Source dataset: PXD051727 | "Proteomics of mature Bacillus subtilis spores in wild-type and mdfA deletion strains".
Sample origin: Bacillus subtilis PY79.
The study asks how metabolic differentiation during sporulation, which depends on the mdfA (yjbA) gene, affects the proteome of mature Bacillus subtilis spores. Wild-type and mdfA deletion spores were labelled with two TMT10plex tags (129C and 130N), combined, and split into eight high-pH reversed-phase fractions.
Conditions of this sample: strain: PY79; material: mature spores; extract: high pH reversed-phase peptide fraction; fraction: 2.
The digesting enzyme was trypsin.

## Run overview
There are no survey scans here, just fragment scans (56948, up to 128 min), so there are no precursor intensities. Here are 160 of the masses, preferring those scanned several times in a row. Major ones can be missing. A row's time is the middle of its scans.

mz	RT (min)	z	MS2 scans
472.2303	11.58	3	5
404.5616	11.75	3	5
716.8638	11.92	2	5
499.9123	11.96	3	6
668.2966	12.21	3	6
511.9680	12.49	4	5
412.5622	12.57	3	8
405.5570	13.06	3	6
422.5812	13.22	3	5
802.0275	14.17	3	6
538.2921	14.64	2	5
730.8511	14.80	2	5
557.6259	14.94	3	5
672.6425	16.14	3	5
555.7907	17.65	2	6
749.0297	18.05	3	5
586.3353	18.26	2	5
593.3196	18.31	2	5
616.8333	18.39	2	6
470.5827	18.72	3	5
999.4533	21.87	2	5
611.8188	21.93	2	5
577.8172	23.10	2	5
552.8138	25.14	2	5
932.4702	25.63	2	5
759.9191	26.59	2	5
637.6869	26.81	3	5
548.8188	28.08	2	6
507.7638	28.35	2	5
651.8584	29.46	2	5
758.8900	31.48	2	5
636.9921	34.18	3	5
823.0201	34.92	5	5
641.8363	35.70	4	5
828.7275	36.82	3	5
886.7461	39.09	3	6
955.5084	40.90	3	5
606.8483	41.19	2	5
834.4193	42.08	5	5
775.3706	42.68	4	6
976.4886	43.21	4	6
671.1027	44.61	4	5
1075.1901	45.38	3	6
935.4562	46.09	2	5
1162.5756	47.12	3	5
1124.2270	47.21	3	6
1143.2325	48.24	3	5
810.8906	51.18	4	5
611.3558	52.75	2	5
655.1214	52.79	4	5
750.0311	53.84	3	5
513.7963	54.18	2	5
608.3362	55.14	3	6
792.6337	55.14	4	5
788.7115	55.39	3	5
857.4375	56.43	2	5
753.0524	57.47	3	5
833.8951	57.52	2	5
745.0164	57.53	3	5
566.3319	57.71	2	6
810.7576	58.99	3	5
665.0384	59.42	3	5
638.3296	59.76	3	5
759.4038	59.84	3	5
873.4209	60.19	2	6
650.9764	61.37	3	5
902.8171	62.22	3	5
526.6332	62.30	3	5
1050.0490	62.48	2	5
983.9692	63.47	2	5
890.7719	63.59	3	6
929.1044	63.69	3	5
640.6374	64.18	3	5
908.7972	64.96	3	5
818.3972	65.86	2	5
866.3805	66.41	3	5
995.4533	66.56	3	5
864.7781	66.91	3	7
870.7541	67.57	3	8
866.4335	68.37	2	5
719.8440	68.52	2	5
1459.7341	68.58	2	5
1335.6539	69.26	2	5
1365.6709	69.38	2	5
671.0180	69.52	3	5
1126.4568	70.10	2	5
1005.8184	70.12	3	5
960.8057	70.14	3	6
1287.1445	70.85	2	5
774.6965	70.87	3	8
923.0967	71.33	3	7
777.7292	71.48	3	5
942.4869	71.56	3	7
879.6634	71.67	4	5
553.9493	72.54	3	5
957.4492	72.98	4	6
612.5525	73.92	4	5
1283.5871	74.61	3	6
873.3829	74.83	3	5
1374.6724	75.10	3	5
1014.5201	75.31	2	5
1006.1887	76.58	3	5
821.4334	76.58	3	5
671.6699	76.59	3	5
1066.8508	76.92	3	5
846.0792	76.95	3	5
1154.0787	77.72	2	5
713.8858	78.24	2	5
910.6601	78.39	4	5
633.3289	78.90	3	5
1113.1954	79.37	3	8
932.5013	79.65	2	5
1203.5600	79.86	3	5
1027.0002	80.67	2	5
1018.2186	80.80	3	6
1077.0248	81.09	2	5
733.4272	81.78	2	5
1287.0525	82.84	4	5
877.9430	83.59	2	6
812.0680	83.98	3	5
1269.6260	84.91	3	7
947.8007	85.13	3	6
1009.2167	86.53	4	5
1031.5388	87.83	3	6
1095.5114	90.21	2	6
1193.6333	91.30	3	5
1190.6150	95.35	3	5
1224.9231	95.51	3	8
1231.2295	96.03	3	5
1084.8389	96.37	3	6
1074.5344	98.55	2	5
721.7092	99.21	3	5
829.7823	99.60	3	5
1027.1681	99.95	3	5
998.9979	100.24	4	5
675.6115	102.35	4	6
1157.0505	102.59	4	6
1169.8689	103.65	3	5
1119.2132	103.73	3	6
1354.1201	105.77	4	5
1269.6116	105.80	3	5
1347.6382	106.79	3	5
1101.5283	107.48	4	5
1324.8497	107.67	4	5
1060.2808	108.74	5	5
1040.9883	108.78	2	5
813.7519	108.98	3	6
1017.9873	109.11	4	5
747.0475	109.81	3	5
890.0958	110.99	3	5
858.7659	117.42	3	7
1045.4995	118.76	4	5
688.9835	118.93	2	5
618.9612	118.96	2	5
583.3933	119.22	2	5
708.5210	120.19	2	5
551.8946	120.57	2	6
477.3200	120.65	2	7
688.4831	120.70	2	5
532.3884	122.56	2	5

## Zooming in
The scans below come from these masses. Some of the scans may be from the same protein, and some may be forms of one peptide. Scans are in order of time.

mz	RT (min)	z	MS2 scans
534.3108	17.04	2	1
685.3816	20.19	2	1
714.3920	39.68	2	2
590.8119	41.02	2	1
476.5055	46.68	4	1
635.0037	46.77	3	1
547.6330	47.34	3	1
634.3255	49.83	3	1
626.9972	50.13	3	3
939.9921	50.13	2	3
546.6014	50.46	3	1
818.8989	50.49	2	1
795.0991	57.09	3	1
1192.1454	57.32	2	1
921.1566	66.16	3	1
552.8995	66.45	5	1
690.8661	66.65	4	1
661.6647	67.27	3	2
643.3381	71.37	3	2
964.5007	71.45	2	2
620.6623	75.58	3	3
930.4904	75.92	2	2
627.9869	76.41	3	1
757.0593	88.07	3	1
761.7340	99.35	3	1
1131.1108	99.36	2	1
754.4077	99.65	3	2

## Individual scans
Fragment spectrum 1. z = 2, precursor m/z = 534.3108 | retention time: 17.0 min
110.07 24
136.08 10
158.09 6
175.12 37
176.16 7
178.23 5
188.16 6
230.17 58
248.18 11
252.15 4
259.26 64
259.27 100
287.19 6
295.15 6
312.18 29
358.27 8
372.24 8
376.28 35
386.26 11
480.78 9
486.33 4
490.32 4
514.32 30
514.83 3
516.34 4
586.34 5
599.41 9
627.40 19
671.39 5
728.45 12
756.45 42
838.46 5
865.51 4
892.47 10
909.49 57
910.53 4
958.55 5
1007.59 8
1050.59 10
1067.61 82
Interpretation: [TMT6plex]-GVQIEHR (confidence 80%); or [TMT6plex]-GVQLEHR (confidence 15%)
Source protein: Surfactin synthase subunit 2 (srfAB, Q04747)
Ion assignments for the leading candidate: 1067.61 -> p; 230.17 -> whole tag; 756.45 -> b5; 175.12 -> y1; 514.32 -> b3; 312.18 -> y2; 110.07 -> imm. H; 627.40 -> b4; 728.45 -> a5; 386.26 -> b2; 599.41 -> a4; 358.27 -> a2; 287.19 -> b1; 158.09 -> y1-NH3; 295.15 -> y2-NH3; 486.33 -> a3

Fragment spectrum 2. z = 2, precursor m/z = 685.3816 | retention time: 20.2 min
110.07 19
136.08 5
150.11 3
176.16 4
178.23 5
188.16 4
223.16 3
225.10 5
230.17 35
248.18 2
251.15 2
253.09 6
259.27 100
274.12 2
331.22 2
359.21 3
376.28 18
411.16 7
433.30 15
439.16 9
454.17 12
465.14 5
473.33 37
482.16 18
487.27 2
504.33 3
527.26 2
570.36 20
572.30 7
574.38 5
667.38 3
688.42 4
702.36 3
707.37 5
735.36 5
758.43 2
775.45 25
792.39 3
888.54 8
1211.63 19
Interpretation: [TMT6plex]-EQTNYQK[TMT6plex] with an M+1 precursor (confidence 60%)
Source protein: Surfactin synthase subunit 2 (srfAB, Q04747), if the peptide is right
Ion assignments: 230.17 -> whole tag; 376.28 -> y1; 136.08 -> imm. Y; 359.21 -> b1; 702.36 -> b4; 504.33 -> y2; 487.27 -> b2; 331.22 -> a1

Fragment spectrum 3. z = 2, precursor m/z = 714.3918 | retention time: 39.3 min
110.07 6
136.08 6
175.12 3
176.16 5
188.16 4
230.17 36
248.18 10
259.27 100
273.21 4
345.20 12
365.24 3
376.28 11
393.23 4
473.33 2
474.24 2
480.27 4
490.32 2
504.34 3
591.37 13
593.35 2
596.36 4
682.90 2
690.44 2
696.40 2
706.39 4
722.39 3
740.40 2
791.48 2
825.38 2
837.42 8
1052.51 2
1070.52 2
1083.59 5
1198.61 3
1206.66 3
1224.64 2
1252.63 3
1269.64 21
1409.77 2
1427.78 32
Interpretation: [TMT6plex]-YSLEDSGAK[TMT6plex] (confidence 99%)
Source protein: Surfactin synthase subunit 2 (srfAB, Q04747)
Ion assignments: 230.17 -> whole tag; 1427.78 -> p; 591.37 -> y4; 376.28 -> y1; 837.42 -> b5; 136.08 -> imm. Y; 480.27 -> b2; 393.23 -> b1; 706.39 -> y5; 722.39 -> b4; 504.34 -> y3; 365.24 -> a1; 593.35 -> b3; 1052.51 -> b8

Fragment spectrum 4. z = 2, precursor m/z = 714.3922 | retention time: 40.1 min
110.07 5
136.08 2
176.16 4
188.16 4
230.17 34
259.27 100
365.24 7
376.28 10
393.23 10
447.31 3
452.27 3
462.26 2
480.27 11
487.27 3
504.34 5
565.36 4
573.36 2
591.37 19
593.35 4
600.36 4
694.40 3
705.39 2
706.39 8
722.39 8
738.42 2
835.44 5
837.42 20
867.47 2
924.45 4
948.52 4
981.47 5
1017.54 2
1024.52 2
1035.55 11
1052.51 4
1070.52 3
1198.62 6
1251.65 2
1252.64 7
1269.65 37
Same precursor as scan 3. The peaks in common include that scan's b3, b4, b5, b8, y1, y3, y4 and y5.
Interpretation: [TMT6plex]-YSLEDSGAK[TMT6plex] (confidence 99%)
Source protein: Surfactin synthase subunit 2 (srfAB, Q04747)
Ion assignments: 230.17 -> whole tag; 837.42 -> b5; 591.37 -> y4; 1035.55 -> y8; 480.27 -> b2; 393.23 -> b1; 376.28 -> y1; 722.39 -> b4; 706.39 -> y5; 365.24 -> a1; 835.44 -> y6; 981.47 -> b7; 504.34 -> y3; 593.35 -> b3; 948.52 -> y7; 924.45 -> b6; 1052.51 -> b8; 565.36 -> a3; 447.31 -> y2; 452.27 -> a2; 694.40 -> a4; 705.39 -> p-H2O^2; 573.36 -> y4-H2O; 1024.52 -> a8; 1017.54 -> y8-H2O; 136.08 -> imm. Y; 462.26 -> b2-H2O

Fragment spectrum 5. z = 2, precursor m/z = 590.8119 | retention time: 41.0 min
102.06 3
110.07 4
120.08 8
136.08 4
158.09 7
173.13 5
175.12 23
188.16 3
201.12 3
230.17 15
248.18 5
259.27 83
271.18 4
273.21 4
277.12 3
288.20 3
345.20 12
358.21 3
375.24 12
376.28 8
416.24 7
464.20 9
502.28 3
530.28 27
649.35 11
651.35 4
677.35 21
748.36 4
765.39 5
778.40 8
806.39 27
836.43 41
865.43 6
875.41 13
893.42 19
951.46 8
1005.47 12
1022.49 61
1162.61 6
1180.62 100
Interpretation: [TMT6plex]-DANFESLR (confidence 99%)
Source protein: Surfactin synthase subunit 2 (srfAB, Q04747)
Ion assignments: 1180.62 -> p; 836.43 -> y7; 530.28 -> b3; 806.39 -> b5; 175.12 -> y1; 677.35 -> b4; 893.42 -> b6; 230.17 -> whole tag; 875.41 -> b6-H2O; 375.24 -> y3; 345.20 -> b1; 649.35 -> a4; 120.08 -> imm. F; 778.40 -> a5; 416.24 -> b2; 158.09 -> y1-NH3; 865.43 -> a6; 765.39 -> y6; 173.13 -> internal SL-CO; 271.18 -> y2-NH3; 651.35 -> y5; 748.36 -> y6-NH3; 358.21 -> y3-NH3; 201.12 -> internal SL; 277.12 -> internal FE; 102.06 -> imm. E; 288.20 -> y2; 502.28 -> a3

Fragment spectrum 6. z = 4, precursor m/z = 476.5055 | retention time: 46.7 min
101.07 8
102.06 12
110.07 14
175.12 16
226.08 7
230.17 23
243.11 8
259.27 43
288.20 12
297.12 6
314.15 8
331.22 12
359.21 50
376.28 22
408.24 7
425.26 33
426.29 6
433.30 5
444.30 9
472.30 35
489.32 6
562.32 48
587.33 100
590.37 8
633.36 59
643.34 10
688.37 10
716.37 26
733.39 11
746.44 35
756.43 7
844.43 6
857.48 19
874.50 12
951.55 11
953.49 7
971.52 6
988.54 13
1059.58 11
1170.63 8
Interpretation: [TMT6plex]-ELDEQANQLAHHLR (confidence 99%)
Source protein: Surfactin synthase subunit 2 (srfAB, Q04747)
Ion assignments: 587.33 -> b3; 633.36 -> y5; 359.21 -> b1; 562.32 -> y4; 746.44 -> y6; 472.30 -> b2; 425.26 -> y3; 716.37 -> b4; 230.17 -> whole tag; 857.48 -> y7-NH3; 175.12 -> y1; 110.07 -> imm. H; 988.54 -> y8; 288.20 -> y2; 331.22 -> a1; 874.50 -> y7; 102.06 -> imm. E; 1059.58 -> y9; 688.37 -> a4; 444.30 -> a2; 101.07 -> imm. Q; 314.15 -> internal QAN; 243.11 -> internal NQ; 408.24 -> y3-NH3; 844.43 -> b5; 971.52 -> y8-NH3

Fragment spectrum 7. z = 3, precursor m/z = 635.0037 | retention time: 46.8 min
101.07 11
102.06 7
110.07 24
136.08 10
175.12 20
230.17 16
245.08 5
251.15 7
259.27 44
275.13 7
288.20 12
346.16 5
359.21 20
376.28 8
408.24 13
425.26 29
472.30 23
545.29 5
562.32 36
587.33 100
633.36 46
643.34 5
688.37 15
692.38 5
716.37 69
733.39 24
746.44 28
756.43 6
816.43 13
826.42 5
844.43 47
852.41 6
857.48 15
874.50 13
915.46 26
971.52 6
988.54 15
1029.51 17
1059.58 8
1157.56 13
The same neutral mass as scan 6, at another charge and at about the same time. Recurring here: scan 6's y2, y3, y4, y5, y6, y7, y8 and y9.
Interpretation: [TMT6plex]-ELDEQANQLAHHLR (confidence 99%)
Source protein: Surfactin synthase subunit 2 (srfAB, Q04747)
Ion assignments: 587.33 -> b3; 716.37 -> b4; 844.43 -> b5; 633.36 -> y5; 562.32 -> y4; 425.26 -> y3; 746.44 -> y6; 915.46 -> b6; 110.07 -> imm. H; 472.30 -> b2; 175.12 -> y1; 359.21 -> b1; 1029.51 -> b7; 230.17 -> whole tag; 988.54 -> y8; 688.37 -> a4; 857.48 -> y7-NH3; 408.24 -> y3-NH3; 1157.56 -> b8; 874.50 -> y7; 816.43 -> a5; 288.20 -> y2; 101.07 -> imm. Q; 1059.58 -> y9; 251.15 -> internal HL; 102.06 -> imm. E; 275.13 -> internal HH; 971.52 -> y8-NH3; 346.16 -> internal AHH; 545.29 -> y4-NH3; 826.42 -> b5-H2O; 245.08 -> internal DE

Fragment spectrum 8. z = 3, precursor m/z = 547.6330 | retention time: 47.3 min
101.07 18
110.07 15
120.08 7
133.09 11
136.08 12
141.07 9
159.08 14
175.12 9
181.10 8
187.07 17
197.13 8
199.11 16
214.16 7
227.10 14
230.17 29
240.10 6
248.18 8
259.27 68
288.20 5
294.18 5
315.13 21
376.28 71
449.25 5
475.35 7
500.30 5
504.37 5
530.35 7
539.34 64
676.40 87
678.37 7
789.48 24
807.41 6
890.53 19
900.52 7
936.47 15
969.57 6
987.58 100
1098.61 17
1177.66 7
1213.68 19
Interpretation: GEQLPEPTLHYK[TMT6plex] (confidence 99%)
Source protein: Surfactin synthase subunit 2 (srfAB, Q04747)
Ion assignments: 987.58 -> y6; 676.40 -> y3; 376.28 -> y1; 539.34 -> y2; 230.17 -> whole tag; 789.48 -> y4; 315.13 -> b3; 890.53 -> y5; 1213.68 -> y8; 101.07 -> imm. Q; 1098.61 -> y7-H2O; 187.07 -> b2; 199.11 -> internal PT; 110.07 -> imm. H; 159.08 -> a2; 227.10 -> internal PE; 136.08 -> imm. Y; 181.10 -> internal PT-H2O; 969.57 -> y6-H2O; 449.25 -> internal PTLH

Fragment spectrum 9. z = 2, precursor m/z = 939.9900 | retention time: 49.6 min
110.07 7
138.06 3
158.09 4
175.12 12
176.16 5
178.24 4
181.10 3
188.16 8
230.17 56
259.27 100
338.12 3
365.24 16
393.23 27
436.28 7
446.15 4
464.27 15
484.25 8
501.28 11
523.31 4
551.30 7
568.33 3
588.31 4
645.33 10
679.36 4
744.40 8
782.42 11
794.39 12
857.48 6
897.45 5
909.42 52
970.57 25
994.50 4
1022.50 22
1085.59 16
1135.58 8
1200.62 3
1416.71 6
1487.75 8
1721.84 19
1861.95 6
Interpretation: [TMT6plex]-YASQDDIIVGSPTAGR (confidence 99%)
Source protein: Surfactin synthase subunit 2 (srfAB, Q04747)
Ion assignments: 230.17 -> whole tag; 909.42 -> b6; 393.23 -> b1; 970.57 -> y10; 1022.50 -> b7; 365.24 -> a1; 1085.59 -> y11; 464.27 -> b2; 175.12 -> y1; 794.39 -> b5; 501.28 -> y5; 645.33 -> y7; 484.25 -> y5-NH3; 1135.58 -> b8; 744.40 -> y8; 551.30 -> b3; 436.28 -> a2; 857.48 -> y9; 523.31 -> a3; 679.36 -> b4; 158.09 -> y1-NH3; 994.50 -> a7; 588.31 -> y6; 446.15 -> internal SQDD; 1200.62 -> y12

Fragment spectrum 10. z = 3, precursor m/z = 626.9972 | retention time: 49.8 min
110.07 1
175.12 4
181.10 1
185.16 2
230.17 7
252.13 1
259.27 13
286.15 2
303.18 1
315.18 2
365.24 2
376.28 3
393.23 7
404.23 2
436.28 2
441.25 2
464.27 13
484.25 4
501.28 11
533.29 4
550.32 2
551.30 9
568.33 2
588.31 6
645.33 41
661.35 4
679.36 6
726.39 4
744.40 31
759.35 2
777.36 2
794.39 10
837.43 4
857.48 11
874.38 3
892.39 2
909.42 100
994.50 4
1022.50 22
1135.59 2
Same neutral mass as scan 9, in a different charge state and at about the same time. The peaks in common include that scan's b7, b8, y1, y5, y6, y7, y8 and y9.
Interpretation: [TMT6plex]-YASQDDIIVGSPTAGR (confidence 99%)
Source protein: Surfactin synthase subunit 2 (srfAB, Q04747)
Ion assignments: 909.42 -> b6; 645.33 -> y7; 744.40 -> y8; 1022.50 -> b7; 464.27 -> b2; 857.48 -> y9; 501.28 -> y5; 794.39 -> b5; 551.30 -> b3; 393.23 -> b1; 230.17 -> whole tag; 588.31 -> y6; 679.36 -> b4; 533.29 -> b3-H2O; 175.12 -> y1; 661.35 -> b4-H2O; 484.25 -> y5-NH3; 726.39 -> y8-H2O; 994.50 -> a7; 1135.59 -> b8; 404.23 -> y4; 892.39 -> b6-NH3; 777.36 -> b5-NH3; 436.28 -> a2; 365.24 -> a1; 286.15 -> y3-NH3; 303.18 -> y3

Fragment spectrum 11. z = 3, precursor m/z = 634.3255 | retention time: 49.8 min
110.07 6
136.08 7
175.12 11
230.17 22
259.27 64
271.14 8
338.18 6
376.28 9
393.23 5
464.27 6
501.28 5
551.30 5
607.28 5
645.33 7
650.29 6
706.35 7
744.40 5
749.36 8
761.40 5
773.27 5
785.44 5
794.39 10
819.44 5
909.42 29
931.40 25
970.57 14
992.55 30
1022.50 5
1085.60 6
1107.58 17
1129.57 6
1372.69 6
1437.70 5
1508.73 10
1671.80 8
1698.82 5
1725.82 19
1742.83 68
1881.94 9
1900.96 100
Compared with scan 10, the neutral mass is about 21.98 Da heavier. Recurring here: scan 10's b1, b2, b3, b5, y1, y5, y7 and y8. Moved by the same mass: scan 10's b6 to 931.40.
Interpretation: [TMT6plex]-YASQDDIIVGSPTAGR, carrying a sodium ion in place of a proton (+21.982 Da) at an undetermined site (confidence 90%)
Source protein: Surfactin synthase subunit 2 (srfAB, Q04747)
Ion assignments: 1900.96 -> p; 931.40 -> b6; 230.17 -> whole tag; 1107.58 -> y11; 970.57 -> y10; 175.12 -> y1; 794.39 -> b5; 1508.73 -> y15; 136.08 -> imm. Y; 645.33 -> y7; 464.27 -> b2; 393.23 -> b1; 744.40 -> y8; 1437.70 -> y14; 501.28 -> y5; 551.30 -> b3

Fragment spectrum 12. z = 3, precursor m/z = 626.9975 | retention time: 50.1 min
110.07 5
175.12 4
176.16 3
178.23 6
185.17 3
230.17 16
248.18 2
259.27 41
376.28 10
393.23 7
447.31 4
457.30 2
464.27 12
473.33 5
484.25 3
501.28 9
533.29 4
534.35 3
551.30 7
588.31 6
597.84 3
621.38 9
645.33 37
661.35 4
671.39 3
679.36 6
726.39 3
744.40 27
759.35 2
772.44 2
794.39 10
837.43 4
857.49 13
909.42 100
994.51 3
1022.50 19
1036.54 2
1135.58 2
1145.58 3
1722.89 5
Same precursor as scan 10 and at about the same time. Recurring here: scan 10's b7, b8, y1, y5, y6, y7, y8 and y9.
Interpretation: [TMT6plex]-YASQDDIIVGSPTAGR (confidence 99%)
Source protein: Surfactin synthase subunit 2 (srfAB, Q04747)
Ion assignments: 909.42 -> b6; 645.33 -> y7; 744.40 -> y8; 1022.50 -> b7; 230.17 -> whole tag; 857.49 -> y9; 464.27 -> b2; 794.39 -> b5; 501.28 -> y5; 393.23 -> b1; 551.30 -> b3; 588.31 -> y6; 679.36 -> b4; 661.35 -> b4-H2O; 175.12 -> y1; 533.29 -> b3-H2O; 484.25 -> y5-NH3; 994.51 -> a7; 726.39 -> y8-H2O; 1135.58 -> b8

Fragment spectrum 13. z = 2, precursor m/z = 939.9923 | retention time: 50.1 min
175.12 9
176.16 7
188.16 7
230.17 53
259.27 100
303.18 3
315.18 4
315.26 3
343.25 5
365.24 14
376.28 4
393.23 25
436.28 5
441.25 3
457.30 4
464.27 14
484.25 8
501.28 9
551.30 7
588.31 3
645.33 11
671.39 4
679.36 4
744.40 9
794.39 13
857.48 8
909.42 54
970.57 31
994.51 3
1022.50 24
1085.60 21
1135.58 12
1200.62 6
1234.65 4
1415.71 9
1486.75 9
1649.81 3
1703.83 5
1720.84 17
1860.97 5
The same neutral mass as scan 10, in a different charge state and at about the same time. Recurring here: that scan's b8, y1, y3, y5, y6, y7, y8 and y9.
Interpretation: [TMT6plex]-YASQDDIIVGSPTAGR (confidence 99%)
Source protein: Surfactin synthase subunit 2 (srfAB, Q04747)
Ion assignments: 909.42 -> b6; 230.17 -> whole tag; 970.57 -> y10; 393.23 -> b1; 1022.50 -> b7; 1085.60 -> y11; 464.27 -> b2; 365.24 -> a1; 794.39 -> b5; 1135.58 -> b8; 645.33 -> y7; 175.12 -> y1; 501.28 -> y5; 744.40 -> y8; 1415.71 -> y14; 1486.75 -> y15; 857.48 -> y9; 484.25 -> y5-NH3; 551.30 -> b3; 1200.62 -> y12; 436.28 -> a2; 679.36 -> b4; 1234.65 -> b9; 588.31 -> y6; 303.18 -> y3; 994.51 -> a7

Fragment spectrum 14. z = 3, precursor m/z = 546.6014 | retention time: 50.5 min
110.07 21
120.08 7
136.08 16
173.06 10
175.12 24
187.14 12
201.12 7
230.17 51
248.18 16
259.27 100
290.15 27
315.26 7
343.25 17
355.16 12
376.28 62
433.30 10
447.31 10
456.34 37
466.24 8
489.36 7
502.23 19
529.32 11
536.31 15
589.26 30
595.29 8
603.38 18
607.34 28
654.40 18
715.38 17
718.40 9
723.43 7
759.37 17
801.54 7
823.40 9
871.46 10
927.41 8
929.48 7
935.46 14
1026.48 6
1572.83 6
Interpretation: [TMT6plex]-ILM[Oxidation]DC[Carbamidomethyl]GISPDDR with an M+1 precursor (confidence 99%)
Source protein: Surfactin synthase subunit 2 (srfAB, Q04747) (or a close relative)
Ion assignments: 230.17 -> whole tag; 456.34 -> b2; 589.26 -> y5; 290.15 -> y2; 175.12 -> y1; 502.23 -> y4; 603.38 -> b3; 654.40 -> b4-CH4SO; 759.37 -> y7; 343.25 -> b1; 935.46 -> b6; 871.46 -> b6-CH4SO; 718.40 -> b4; 315.26 -> a1

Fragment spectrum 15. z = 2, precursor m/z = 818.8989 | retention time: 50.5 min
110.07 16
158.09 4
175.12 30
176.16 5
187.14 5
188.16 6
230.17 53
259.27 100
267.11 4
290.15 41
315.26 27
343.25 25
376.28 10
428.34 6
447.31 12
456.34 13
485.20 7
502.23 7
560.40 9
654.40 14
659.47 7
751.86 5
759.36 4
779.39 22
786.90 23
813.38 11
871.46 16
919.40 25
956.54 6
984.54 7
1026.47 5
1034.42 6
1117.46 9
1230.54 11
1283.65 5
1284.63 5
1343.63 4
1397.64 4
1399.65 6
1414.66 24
Interpretation: [TMT6plex]-ILM[Oxidation]DC[Carbamidomethyl]GISPDDR (confidence 99%)
Source protein: Surfactin synthase subunit 2 (srfAB, Q04747) (or a close relative)
Ion assignments: 230.17 -> whole tag; 290.15 -> y2; 175.12 -> y1; 315.26 -> a1; 919.40 -> y8; 343.25 -> b1; 786.90 -> p-CH4SO^2; 871.46 -> b6-CH4SO; 654.40 -> b4-CH4SO; 456.34 -> b2; 1230.54 -> y11-CH4SO; 1117.46 -> y10-CH4SO; 502.23 -> y4; 485.20 -> y4-NH3; 984.54 -> b7-CH4SO; 1034.42 -> y9; 428.34 -> a2; 1283.65 -> b10-CH4SO; 158.09 -> y1-NH3; 759.36 -> y7

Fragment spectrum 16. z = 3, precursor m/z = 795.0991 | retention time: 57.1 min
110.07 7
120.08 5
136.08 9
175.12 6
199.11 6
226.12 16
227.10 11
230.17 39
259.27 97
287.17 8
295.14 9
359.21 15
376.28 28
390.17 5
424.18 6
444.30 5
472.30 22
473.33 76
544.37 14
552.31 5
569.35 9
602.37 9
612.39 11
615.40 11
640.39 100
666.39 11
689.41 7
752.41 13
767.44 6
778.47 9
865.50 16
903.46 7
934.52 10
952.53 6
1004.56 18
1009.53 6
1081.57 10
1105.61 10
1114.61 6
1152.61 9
Interpretation: [TMT6plex]-ELPAPQSEAVQPEYAAPK[TMT6plex] (confidence 99%)
Source protein: Surfactin synthase subunit 2 (srfAB, Q04747)
Ion assignments: 640.39 -> b4; 473.33 -> y2; 230.17 -> whole tag; 376.28 -> y1; 472.30 -> b2; 1004.56 -> y7; 865.50 -> b6; 226.12 -> internal PQ; 359.21 -> b1; 544.37 -> y3; 227.10 -> internal PE; 612.39 -> a4; 615.40 -> y4; 934.52 -> b7-H2O; 1081.57 -> b8; 569.35 -> b3; 1152.61 -> b9; 136.08 -> imm. Y; 778.47 -> y5; 199.11 -> internal PE-CO; 952.53 -> b7; 1114.61 -> y8-H2O; 390.17 -> internal PEY; 444.30 -> a2

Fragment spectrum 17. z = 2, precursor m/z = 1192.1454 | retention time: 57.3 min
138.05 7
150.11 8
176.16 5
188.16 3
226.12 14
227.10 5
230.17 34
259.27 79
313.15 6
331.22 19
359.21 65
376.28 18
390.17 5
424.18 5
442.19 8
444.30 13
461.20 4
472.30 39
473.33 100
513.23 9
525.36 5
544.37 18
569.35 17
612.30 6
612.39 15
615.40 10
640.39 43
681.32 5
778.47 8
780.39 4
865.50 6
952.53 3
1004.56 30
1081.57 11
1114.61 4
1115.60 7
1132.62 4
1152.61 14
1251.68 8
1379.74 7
Same neutral mass as scan 16, in a different charge state and at about the same time. The peaks in common include scan 16's b8, b9, y1, y2, y3, y4, y5 and y7.
Interpretation: [TMT6plex]-ELPAPQSEAVQPEYAAPK[TMT6plex] (confidence 99%)
Source protein: Surfactin synthase subunit 2 (srfAB, Q04747)
Ion assignments: 473.33 -> y2; 359.21 -> b1; 640.39 -> b4; 472.30 -> b2; 230.17 -> whole tag; 1004.56 -> y7; 331.22 -> a1; 544.37 -> y3; 376.28 -> y1; 569.35 -> b3; 612.39 -> a4; 1152.61 -> b9; 226.12 -> internal PQ; 444.30 -> a2; 1081.57 -> b8; 615.40 -> y4; 513.23 -> internal PQSEA; 442.19 -> internal PQSE; 1251.68 -> b10; 778.47 -> y5; 1115.60 -> y8-NH3; 1379.74 -> b11; 313.15 -> internal PQS; 865.50 -> b6; 612.30 -> internal PQSEAV; 227.10 -> internal PE; 390.17 -> internal PEY; 1132.62 -> y8; 461.20 -> internal PEYA; 1114.61 -> y8-H2O; 952.53 -> b7

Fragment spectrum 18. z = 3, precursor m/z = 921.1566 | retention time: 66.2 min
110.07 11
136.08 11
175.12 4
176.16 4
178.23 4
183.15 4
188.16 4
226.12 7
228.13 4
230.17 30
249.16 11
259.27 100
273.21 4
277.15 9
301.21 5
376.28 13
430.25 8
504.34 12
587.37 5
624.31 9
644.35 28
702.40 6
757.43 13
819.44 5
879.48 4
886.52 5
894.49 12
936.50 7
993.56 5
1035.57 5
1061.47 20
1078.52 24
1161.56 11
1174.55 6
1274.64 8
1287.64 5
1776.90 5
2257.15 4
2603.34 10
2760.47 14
Interpretation: [TMT6plex]-AEVDLHVFEAK[TMT6plex]EDEADQK[TMT6plex] with an M+1 precursor (confidence 85%)
Source protein: Surfactin synthase subunit 2 (srfAB, Q04747)
Ion assignments: 230.17 -> whole tag; 644.35 -> b4; 2760.47 -> p; 757.43 -> b5; 376.28 -> y1; 894.49 -> b6; 504.34 -> y2; 110.07 -> imm. H; 430.25 -> b2; 301.21 -> b1; 993.56 -> b7; 819.44 -> y5; 273.21 -> a1; 2257.15 -> b16

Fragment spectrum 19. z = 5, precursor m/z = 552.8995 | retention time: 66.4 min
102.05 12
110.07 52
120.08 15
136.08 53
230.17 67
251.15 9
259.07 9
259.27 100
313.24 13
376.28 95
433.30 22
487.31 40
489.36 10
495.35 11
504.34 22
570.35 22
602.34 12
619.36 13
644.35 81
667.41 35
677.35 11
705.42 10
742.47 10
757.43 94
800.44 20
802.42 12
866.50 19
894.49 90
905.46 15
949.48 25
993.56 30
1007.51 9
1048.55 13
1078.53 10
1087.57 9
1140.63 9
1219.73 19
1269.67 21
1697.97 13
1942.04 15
Interpretation: [TMT6plex]-AEVDLHVFEAK[TMT6plex]EDEADQK[TMT6plex] (confidence 99%)
Source protein: Surfactin synthase subunit 2 (srfAB, Q04747)
Ion assignments: 376.28 -> y1; 757.43 -> b5; 894.49 -> b6; 644.35 -> b4; 230.17 -> whole tag; 110.07 -> imm. H; 487.31 -> y2-NH3; 993.56 -> b7; 504.34 -> y2; 1269.67 -> b9; 866.50 -> a6; 1942.04 -> b13; 120.08 -> imm. F; 1697.97 -> b11; 619.36 -> y3; 102.05 -> imm. E; 802.42 -> y5-NH3; 602.34 -> y3-NH3; 705.42 -> internal FEAK[TMT6plex]; 251.15 -> internal LH; 1140.63 -> b8

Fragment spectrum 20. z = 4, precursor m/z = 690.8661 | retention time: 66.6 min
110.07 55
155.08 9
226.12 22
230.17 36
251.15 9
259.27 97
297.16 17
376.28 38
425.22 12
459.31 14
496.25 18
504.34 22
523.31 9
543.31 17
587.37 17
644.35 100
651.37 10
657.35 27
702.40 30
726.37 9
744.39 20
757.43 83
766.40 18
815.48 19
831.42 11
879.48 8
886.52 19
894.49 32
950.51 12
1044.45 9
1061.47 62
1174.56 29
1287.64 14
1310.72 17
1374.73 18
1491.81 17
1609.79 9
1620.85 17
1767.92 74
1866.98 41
Same neutral mass as scan 19, at another charge and at about the same time. The peaks in common include scan 19's b4, b5, b6, y1 and y2.
Interpretation: [TMT6plex]-AEVDLHVFEAK[TMT6plex]EDEADQK[TMT6plex] (confidence 90%)
Source protein: Surfactin synthase subunit 2 (srfAB, Q04747)
Ion assignments: 644.35 -> b4; 757.43 -> b5; 1767.92 -> y11; 110.07 -> imm. H; 1866.98 -> y12; 376.28 -> y1; 230.17 -> whole tag; 894.49 -> b6; 504.34 -> y2; 1620.85 -> y10; 1491.81 -> y9; 251.15 -> internal LH
Likely co-fragmented peptide: [TMT6plex]-ANQNSSNDLLVPGAAQAIDQM[Oxidation]K[TMT6plex] [z=4] - 523.31 -> y2; 543.31 -> b3; 651.37 -> y3; 657.35 -> b4; 744.39 -> b5; 766.40 -> y4; 831.42 -> b6; 879.48 -> y5; 950.51 -> y6; 1374.73 -> y11

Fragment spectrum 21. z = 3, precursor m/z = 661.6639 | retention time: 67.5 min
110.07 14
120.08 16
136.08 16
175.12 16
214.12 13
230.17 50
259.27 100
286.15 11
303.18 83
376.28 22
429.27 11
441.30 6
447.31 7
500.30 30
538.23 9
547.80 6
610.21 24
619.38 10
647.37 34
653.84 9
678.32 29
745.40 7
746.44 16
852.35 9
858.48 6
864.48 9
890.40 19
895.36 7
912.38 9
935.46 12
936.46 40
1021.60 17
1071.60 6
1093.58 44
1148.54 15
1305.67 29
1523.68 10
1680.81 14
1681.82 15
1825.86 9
Interpretation: [TMT6plex]-AGAAFVPIDPDYPDQR with a sodium ion in place of a proton (+21.982 Da) (unlocalised) (confidence 90%)
Source protein: Surfactin synthase subunit 2 (srfAB, Q04747) (or a close relative)
Ion assignments: 303.18 -> y2; 230.17 -> whole tag; 1093.58 -> b9; 647.37 -> b5; 500.30 -> b4; 678.32 -> y5; 1305.67 -> b11; 890.40 -> y7; 120.08 -> imm. F; 175.12 -> y1; 746.44 -> b6; 136.08 -> imm. Y; 1681.82 -> b14 iso1; 1680.81 -> b14; 286.15 -> y2-NH3; 429.27 -> b3; 619.38 -> a5

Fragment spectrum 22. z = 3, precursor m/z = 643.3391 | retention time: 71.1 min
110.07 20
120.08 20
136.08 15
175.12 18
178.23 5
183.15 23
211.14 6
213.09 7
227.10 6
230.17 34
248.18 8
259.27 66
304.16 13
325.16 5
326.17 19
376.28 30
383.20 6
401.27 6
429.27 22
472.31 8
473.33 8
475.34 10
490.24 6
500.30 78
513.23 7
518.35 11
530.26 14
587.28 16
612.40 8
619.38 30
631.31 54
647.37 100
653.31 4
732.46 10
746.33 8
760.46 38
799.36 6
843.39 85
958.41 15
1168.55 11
Interpretation: [TMT6plex]-AGAAFLPIDPDTPEER (confidence 99%)
Source protein: Surfactin synthase subunit 2 (srfAB, Q04747)
Ion assignments: 647.37 -> b5; 843.39 -> y7; 500.30 -> b4; 631.31 -> y5; 760.46 -> b6; 230.17 -> whole tag; 619.38 -> a5; 183.15 -> internal LP-CO; 429.27 -> b3; 120.08 -> imm. F; 326.17 -> internal PID; 175.12 -> y1; 958.41 -> y8; 530.26 -> y4; 304.16 -> y2; 1168.55 -> y10; 732.46 -> a6; 746.33 -> y6; 472.31 -> a4; 513.23 -> y4-NH3; 213.09 -> internal DP; 227.10 -> internal PE; 211.14 -> internal LP; 401.27 -> a3

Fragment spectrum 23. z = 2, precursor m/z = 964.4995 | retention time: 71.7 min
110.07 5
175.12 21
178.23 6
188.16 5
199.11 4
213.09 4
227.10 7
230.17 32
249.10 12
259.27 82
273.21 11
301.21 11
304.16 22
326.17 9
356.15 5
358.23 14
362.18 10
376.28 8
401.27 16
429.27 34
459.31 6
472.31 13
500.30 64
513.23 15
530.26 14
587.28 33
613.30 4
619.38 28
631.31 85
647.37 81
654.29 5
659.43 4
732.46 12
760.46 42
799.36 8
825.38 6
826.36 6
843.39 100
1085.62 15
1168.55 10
Same neutral mass as scan 22, at another charge. Shared peaks include scan 22's b5, b6, y1, y2, y4, y5, y7 and y10.
Interpretation: [TMT6plex]-AGAAFLPIDPDTPEER (confidence 99%)
Source protein: Surfactin synthase subunit 2 (srfAB, Q04747)
Ion assignments: 843.39 -> y7; 631.31 -> y5; 647.37 -> b5; 500.30 -> b4; 760.46 -> b6; 429.27 -> b3; 230.17 -> whole tag; 619.38 -> a5; 304.16 -> y2; 175.12 -> y1; 401.27 -> a3; 1085.62 -> b9; 513.23 -> y4-NH3; 358.23 -> b2; 530.26 -> y4; 472.31 -> a4; 732.46 -> a6; 301.21 -> b1; 273.21 -> a1; 1168.55 -> y10; 326.17 -> internal PID; 227.10 -> internal PE; 826.36 -> y7-NH3; 825.38 -> y7-H2O; 356.15 -> internal PEE; 213.09 -> internal DP; 613.30 -> y5-H2O; 199.11 -> internal TP

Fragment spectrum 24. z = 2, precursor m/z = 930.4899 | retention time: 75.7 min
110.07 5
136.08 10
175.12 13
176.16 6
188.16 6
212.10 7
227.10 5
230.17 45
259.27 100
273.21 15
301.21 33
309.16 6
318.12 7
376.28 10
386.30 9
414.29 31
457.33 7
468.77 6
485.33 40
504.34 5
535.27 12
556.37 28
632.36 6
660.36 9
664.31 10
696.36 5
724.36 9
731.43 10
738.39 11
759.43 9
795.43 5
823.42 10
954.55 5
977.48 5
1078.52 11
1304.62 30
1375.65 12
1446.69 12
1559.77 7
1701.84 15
Interpretation: [TMT6plex]-ALAAPETALEESLC[Carbamidomethyl]R (confidence 99%)
Source protein: Surfactin synthase subunit 2 (srfAB, Q04747)
Ion assignments: 230.17 -> whole tag; 485.33 -> b3; 301.21 -> b1; 414.29 -> b2; 1304.62 -> y11; 556.37 -> b4; 273.21 -> a1; 175.12 -> y1; 1446.69 -> y13; 1375.65 -> y12; 535.27 -> y4; 1078.52 -> y9; 664.31 -> y5; 386.30 -> a2; 1559.77 -> y14; 318.12 -> y2-NH3; 457.33 -> a3; 954.55 -> b8; 227.10 -> internal PE; 977.48 -> y8

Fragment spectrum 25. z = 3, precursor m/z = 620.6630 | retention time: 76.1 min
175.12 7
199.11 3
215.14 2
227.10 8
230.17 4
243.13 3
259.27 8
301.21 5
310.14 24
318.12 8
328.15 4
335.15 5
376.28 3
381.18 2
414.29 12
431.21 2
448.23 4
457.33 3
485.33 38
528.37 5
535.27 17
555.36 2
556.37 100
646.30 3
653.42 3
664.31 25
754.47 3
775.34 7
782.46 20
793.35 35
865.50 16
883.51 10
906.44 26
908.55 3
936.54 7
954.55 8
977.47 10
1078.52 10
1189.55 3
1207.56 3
The same neutral mass as scan 24, at another charge and at about the same time. Recurring here: that scan's b3, b4, b8, y1, y4, y5, y8 and y9.
Interpretation: [TMT6plex]-ALAAPETALEESLC[Carbamidomethyl]R (confidence 99%)
Source protein: Surfactin synthase subunit 2 (srfAB, Q04747)
Ion assignments: 556.37 -> b4; 485.33 -> b3; 793.35 -> y6; 906.44 -> y7; 664.31 -> y5; 310.14 -> internal PET-H2O; 782.46 -> b6; 535.27 -> y4; 865.50 -> b7-H2O; 414.29 -> b2; 883.51 -> b7; 977.47 -> y8; 1078.52 -> y9; 318.12 -> y2-NH3; 954.55 -> b8; 227.10 -> internal PE; 775.34 -> y6-H2O; 936.54 -> b8-H2O; 175.12 -> y1; 301.21 -> b1; 528.37 -> a4; 335.15 -> y2; 448.23 -> y3; 328.15 -> internal PET; 230.17 -> whole tag; 199.11 -> internal PE-CO; 646.30 -> y5-H2O; 754.47 -> a6; 243.13 -> internal LE; 1207.56 -> y10; 457.33 -> a3; 653.42 -> b5; 1189.55 -> y10-H2O; 215.14 -> internal LE-CO; 431.21 -> y3-NH3

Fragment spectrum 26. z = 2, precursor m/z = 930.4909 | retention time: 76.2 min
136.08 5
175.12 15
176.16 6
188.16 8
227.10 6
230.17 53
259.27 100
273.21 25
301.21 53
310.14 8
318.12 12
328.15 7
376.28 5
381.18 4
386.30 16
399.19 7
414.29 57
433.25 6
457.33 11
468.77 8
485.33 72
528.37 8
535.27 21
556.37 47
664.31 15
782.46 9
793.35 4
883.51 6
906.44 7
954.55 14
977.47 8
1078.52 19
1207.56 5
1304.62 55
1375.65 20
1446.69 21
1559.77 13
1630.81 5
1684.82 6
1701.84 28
Same neutral mass as scan 25, at another charge and at about the same time. Shared peaks include that scan's y1, y4, y5, y6, y7, y8, y9 and y10.
Interpretation: [TMT6plex]-ALAAPETALEESLC[Carbamidomethyl]R (confidence 99%)
Source protein: Surfactin synthase subunit 2 (srfAB, Q04747)
Ion assignments: 485.33 -> b3; 414.29 -> b2; 1304.62 -> y11; 301.21 -> b1; 230.17 -> whole tag; 556.37 -> b4; 273.21 -> a1; 1446.69 -> y13; 535.27 -> y4; 1375.65 -> y12; 1078.52 -> y9; 386.30 -> a2; 664.31 -> y5; 175.12 -> y1; 954.55 -> b8; 1559.77 -> y14; 318.12 -> y2-NH3; 457.33 -> a3; 782.46 -> b6; 310.14 -> internal PET-H2O; 977.47 -> y8; 528.37 -> a4; 399.19 -> internal APET; 906.44 -> y7; 328.15 -> internal PET; 227.10 -> internal PE; 883.51 -> b7; 1207.56 -> y10; 793.35 -> y6

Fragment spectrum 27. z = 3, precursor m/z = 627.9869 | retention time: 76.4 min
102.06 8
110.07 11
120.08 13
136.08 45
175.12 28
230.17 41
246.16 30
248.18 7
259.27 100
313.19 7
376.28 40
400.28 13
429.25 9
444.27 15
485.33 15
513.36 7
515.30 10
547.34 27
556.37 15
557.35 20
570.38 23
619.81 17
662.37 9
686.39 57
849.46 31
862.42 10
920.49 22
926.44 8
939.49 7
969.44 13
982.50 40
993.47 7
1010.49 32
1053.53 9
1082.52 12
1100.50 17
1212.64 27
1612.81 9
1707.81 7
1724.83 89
Interpretation: [TMT6plex]-ALAAPETALEESLC[Carbamidomethyl]R, carrying a sodium ion in place of a proton (+21.982 Da) at an undetermined site (confidence 40%)
Source protein: Surfactin synthase subunit 2 (srfAB, Q04747), if the peptide is right
Ion assignments: 230.17 -> whole tag; 175.12 -> y1; 1100.50 -> y9; 556.37 -> b4; 485.33 -> b3; 102.06 -> imm. E

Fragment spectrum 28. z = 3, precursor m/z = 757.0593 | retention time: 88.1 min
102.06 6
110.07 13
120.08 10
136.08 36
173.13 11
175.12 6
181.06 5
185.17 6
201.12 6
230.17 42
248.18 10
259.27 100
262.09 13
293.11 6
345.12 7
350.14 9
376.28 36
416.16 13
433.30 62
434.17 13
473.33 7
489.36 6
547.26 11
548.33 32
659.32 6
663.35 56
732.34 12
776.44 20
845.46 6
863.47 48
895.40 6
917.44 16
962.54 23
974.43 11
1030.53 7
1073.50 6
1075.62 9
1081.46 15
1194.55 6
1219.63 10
Interpretation: NM[Oxidation]TAIGQYEGIIVSLDDGK[TMT6plex] (confidence 99%)
Source protein: Surfactin synthase subunit 2 (srfAB, Q04747)
Ion assignments: 433.30 -> y2; 663.35 -> y4; 863.47 -> y6; 230.17 -> whole tag; 136.08 -> imm. Y; 376.28 -> y1; 548.33 -> y3; 962.54 -> y7; 776.44 -> y5; 1081.46 -> b10; 416.16 -> b4-H2O; 262.09 -> b2; 434.17 -> b4; 732.34 -> b7; 173.13 -> internal SL-CO; 547.26 -> b5; 350.14 -> internal YEG; 1075.62 -> y8; 345.12 -> b3-H2O; 201.12 -> internal SL; 293.11 -> internal YE; 845.46 -> y6-H2O; 102.06 -> imm. E; 1194.55 -> b11; 895.40 -> b8

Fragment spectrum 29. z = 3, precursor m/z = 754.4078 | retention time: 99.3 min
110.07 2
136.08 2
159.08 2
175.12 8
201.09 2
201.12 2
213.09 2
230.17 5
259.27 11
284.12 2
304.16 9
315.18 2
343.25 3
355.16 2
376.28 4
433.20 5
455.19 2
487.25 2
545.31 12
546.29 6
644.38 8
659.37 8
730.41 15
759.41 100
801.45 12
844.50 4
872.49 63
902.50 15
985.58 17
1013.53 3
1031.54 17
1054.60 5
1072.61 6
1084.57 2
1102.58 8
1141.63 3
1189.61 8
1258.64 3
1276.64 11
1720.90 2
Interpretation: [TMT6plex]-LSDVDLLSSAETAALLEER (confidence 99%)
Source protein: Surfactin synthase subunit 2 (srfAB, Q04747)
Ion assignments: 759.41 -> b5; 872.49 -> b6; 1031.54 -> y9; 985.58 -> b7; 730.41 -> y6; 902.50 -> y8; 545.31 -> b3; 801.45 -> y7; 1276.64 -> y12; 304.16 -> y2; 175.12 -> y1; 644.38 -> b4; 659.37 -> y5; 1189.61 -> y11; 1102.58 -> y10; 546.29 -> y4; 1072.61 -> b8; 230.17 -> whole tag; 1054.60 -> b8-H2O; 433.20 -> y3; 844.50 -> a6; 1013.53 -> y9-H2O; 1258.64 -> y12-H2O; 343.25 -> b1; 1141.63 -> b9-H2O; 201.12 -> internal LS; 1084.57 -> y10-H2O; 201.09 -> internal AE; 159.08 -> internal SA

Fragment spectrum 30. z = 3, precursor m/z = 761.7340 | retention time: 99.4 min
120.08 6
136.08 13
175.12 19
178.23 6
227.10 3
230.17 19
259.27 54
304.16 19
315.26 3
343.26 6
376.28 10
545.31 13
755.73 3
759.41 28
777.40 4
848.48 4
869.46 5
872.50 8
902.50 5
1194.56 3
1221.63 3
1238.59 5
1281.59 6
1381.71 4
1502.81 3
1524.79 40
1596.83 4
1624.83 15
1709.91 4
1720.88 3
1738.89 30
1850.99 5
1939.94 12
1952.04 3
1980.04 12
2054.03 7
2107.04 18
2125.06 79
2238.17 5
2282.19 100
Relative to scan 29, this peptide measures about 21.98 Da heavier. Recurring here: scan 29's b1, b3, b5, b6, y1, y2 and y8.
Interpretation: [TMT6plex]-LSDVDLLSSAETAALLEER, carrying a sodium ion in place of a proton (+21.982 Da) at an undetermined site (confidence 90%)
Source protein: Surfactin synthase subunit 2 (srfAB, Q04747)
Ion assignments: 1524.79 -> y14; 1738.89 -> y16; 759.41 -> b5; 230.17 -> whole tag; 175.12 -> y1; 304.16 -> y2; 1624.83 -> b14; 545.31 -> b3; 1980.04 -> b17; 872.50 -> b6; 343.26 -> b1; 1281.59 -> y12-NH3; 902.50 -> y8; 1850.99 -> b16; 1381.71 -> b11; 1596.83 -> a14; 1720.88 -> y16-H2O; 315.26 -> a1; 755.73 -> p-H2O^3; 1952.04 -> a17; 1194.56 -> y11-NH3

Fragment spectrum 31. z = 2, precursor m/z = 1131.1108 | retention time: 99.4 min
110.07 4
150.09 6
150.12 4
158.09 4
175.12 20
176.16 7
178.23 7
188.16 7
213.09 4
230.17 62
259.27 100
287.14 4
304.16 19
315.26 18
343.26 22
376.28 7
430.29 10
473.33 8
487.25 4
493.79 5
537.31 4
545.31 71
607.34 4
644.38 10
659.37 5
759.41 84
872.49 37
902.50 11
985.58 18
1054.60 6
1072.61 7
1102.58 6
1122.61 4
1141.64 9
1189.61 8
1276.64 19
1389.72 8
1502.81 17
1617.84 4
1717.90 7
Same neutral mass as scan 29, in a different charge state and at about the same time. The peaks in common include scan 29's b8, y1, y2, y5, y8, y10, y11 and y12.
Interpretation: [TMT6plex]-LSDVDLLSSAETAALLEER (confidence 99%)
Source protein: Surfactin synthase subunit 2 (srfAB, Q04747)
Ion assignments: 759.41 -> b5; 545.31 -> b3; 230.17 -> whole tag; 872.49 -> b6; 343.26 -> b1; 175.12 -> y1; 304.16 -> y2; 1276.64 -> y12; 315.26 -> a1; 985.58 -> b7; 1502.81 -> y14; 902.50 -> y8; 430.29 -> b2; 644.38 -> b4; 1141.64 -> b9-H2O; 1189.61 -> y11; 1389.72 -> y13; 1072.61 -> b8; 1102.58 -> y10; 1054.60 -> b8-H2O; 659.37 -> y5; 158.09 -> y1-NH3; 287.14 -> y2-NH3; 1617.84 -> y15

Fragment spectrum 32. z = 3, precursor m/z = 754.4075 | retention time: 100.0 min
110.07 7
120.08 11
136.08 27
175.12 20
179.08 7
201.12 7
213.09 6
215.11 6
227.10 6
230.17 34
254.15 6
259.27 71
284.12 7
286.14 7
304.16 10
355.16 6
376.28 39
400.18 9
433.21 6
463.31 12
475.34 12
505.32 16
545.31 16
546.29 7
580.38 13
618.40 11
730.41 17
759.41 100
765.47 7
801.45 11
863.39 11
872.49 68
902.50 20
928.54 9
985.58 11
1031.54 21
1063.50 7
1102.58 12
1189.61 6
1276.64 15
The same precursor as scan 29. Shared peaks include that scan's y4, y6, y7, y8, y9, y10, y11 and y12.
Interpretation: [TMT6plex]-LSDVDLLSSAETAALLEER (confidence 99%)
Source protein: Surfactin synthase subunit 2 (srfAB, Q04747)
Ion assignments: 759.41 -> b5; 872.49 -> b6; 230.17 -> whole tag; 1031.54 -> y9; 902.50 -> y8; 175.12 -> y1; 730.41 -> y6; 545.31 -> b3; 1276.64 -> y12; 1102.58 -> y10; 801.45 -> y7; 985.58 -> b7; 304.16 -> y2; 201.12 -> internal LS; 546.29 -> y4; 1189.61 -> y11; 433.21 -> y3

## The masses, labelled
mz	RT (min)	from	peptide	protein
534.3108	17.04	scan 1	[TMT6plex]-GVQIEHR (I or L uncertain)	srfAB
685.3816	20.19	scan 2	[TMT6plex]-EQTNYQK[TMT6plex] with an M+1 precursor (uncertain)	srfAB, if the peptide is right
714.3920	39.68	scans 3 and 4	[TMT6plex]-YSLEDSGAK[TMT6plex]	srfAB
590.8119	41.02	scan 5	[TMT6plex]-DANFESLR	srfAB
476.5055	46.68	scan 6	[TMT6plex]-ELDEQANQLAHHLR	srfAB
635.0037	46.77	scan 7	[TMT6plex]-ELDEQANQLAHHLR	srfAB
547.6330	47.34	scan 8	GEQLPEPTLHYK[TMT6plex]	srfAB
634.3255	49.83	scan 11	[TMT6plex]-YASQDDIIVGSPTAGR, carrying a sodium ion in place of a proton (+21.982 Da) at an undetermined site	srfAB
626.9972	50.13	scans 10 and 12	[TMT6plex]-YASQDDIIVGSPTAGR	srfAB
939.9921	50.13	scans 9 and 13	[TMT6plex]-YASQDDIIVGSPTAGR	srfAB
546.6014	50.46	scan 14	[TMT6plex]-ILM[Oxidation]DC[Carbamidomethyl]GISPDDR with an M+1 precursor	srfAB (or a close relative)
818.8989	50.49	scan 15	[TMT6plex]-ILM[Oxidation]DC[Carbamidomethyl]GISPDDR	srfAB (or a close relative)
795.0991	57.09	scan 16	[TMT6plex]-ELPAPQSEAVQPEYAAPK[TMT6plex]	srfAB
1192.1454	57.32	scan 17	[TMT6plex]-ELPAPQSEAVQPEYAAPK[TMT6plex]	srfAB
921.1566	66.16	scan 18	[TMT6plex]-AEVDLHVFEAK[TMT6plex]EDEADQK[TMT6plex] with an M+1 precursor	srfAB
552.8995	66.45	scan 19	[TMT6plex]-AEVDLHVFEAK[TMT6plex]EDEADQK[TMT6plex]	srfAB
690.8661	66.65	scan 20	[TMT6plex]-AEVDLHVFEAK[TMT6plex]EDEADQK[TMT6plex]	srfAB
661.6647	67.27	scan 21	[TMT6plex]-AGAAFVPIDPDYPDQR with a sodium ion in place of a proton (+21.982 Da) (unlocalised)	srfAB (or a close relative)
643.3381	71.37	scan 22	[TMT6plex]-AGAAFLPIDPDTPEER	srfAB
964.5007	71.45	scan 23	[TMT6plex]-AGAAFLPIDPDTPEER	srfAB
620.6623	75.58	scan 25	[TMT6plex]-ALAAPETALEESLC[Carbamidomethyl]R	srfAB
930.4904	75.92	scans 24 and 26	[TMT6plex]-ALAAPETALEESLC[Carbamidomethyl]R	srfAB
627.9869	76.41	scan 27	[TMT6plex]-ALAAPETALEESLC[Carbamidomethyl]R plus a sodium ion in place of a proton (+21.982 Da), site not determined (only a guess)	srfAB, if the peptide is right
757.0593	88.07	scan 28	NM[Oxidation]TAIGQYEGIIVSLDDGK[TMT6plex]	srfAB
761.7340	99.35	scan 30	[TMT6plex]-LSDVDLLSSAETAALLEER with a sodium ion in place of a proton (+21.982 Da) (unlocalised)	srfAB
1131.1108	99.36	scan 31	[TMT6plex]-LSDVDLLSSAETAALLEER	srfAB
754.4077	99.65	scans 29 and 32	[TMT6plex]-LSDVDLLSSAETAALLEER	srfAB

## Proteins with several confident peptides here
- Scans 1, 3, 4, 5, 6, 7, 8, 9, 10, 11, 12, 13, 14, 15, 16, 17, 18, 19, 20, 21, 22, 23, 24, 25, 26, 28, 29, 30, 31 and 32: 14 peptides of Surfactin synthase subunit 2 (srfAB, Q04747). These scans cover residues 950-967, 1302-1317, 1470-1488, 1526-1539, 1569-1584, 1587-1595, 1603-1621, 1654-1660, 1751-1758, 2002-2016, 2169-2186, 2243-2254, 2582-2593 and 2614-2629 of its 3583 residues. 2 of the peptides could also come from a close relative. Scans 2 and 27 may belong here too.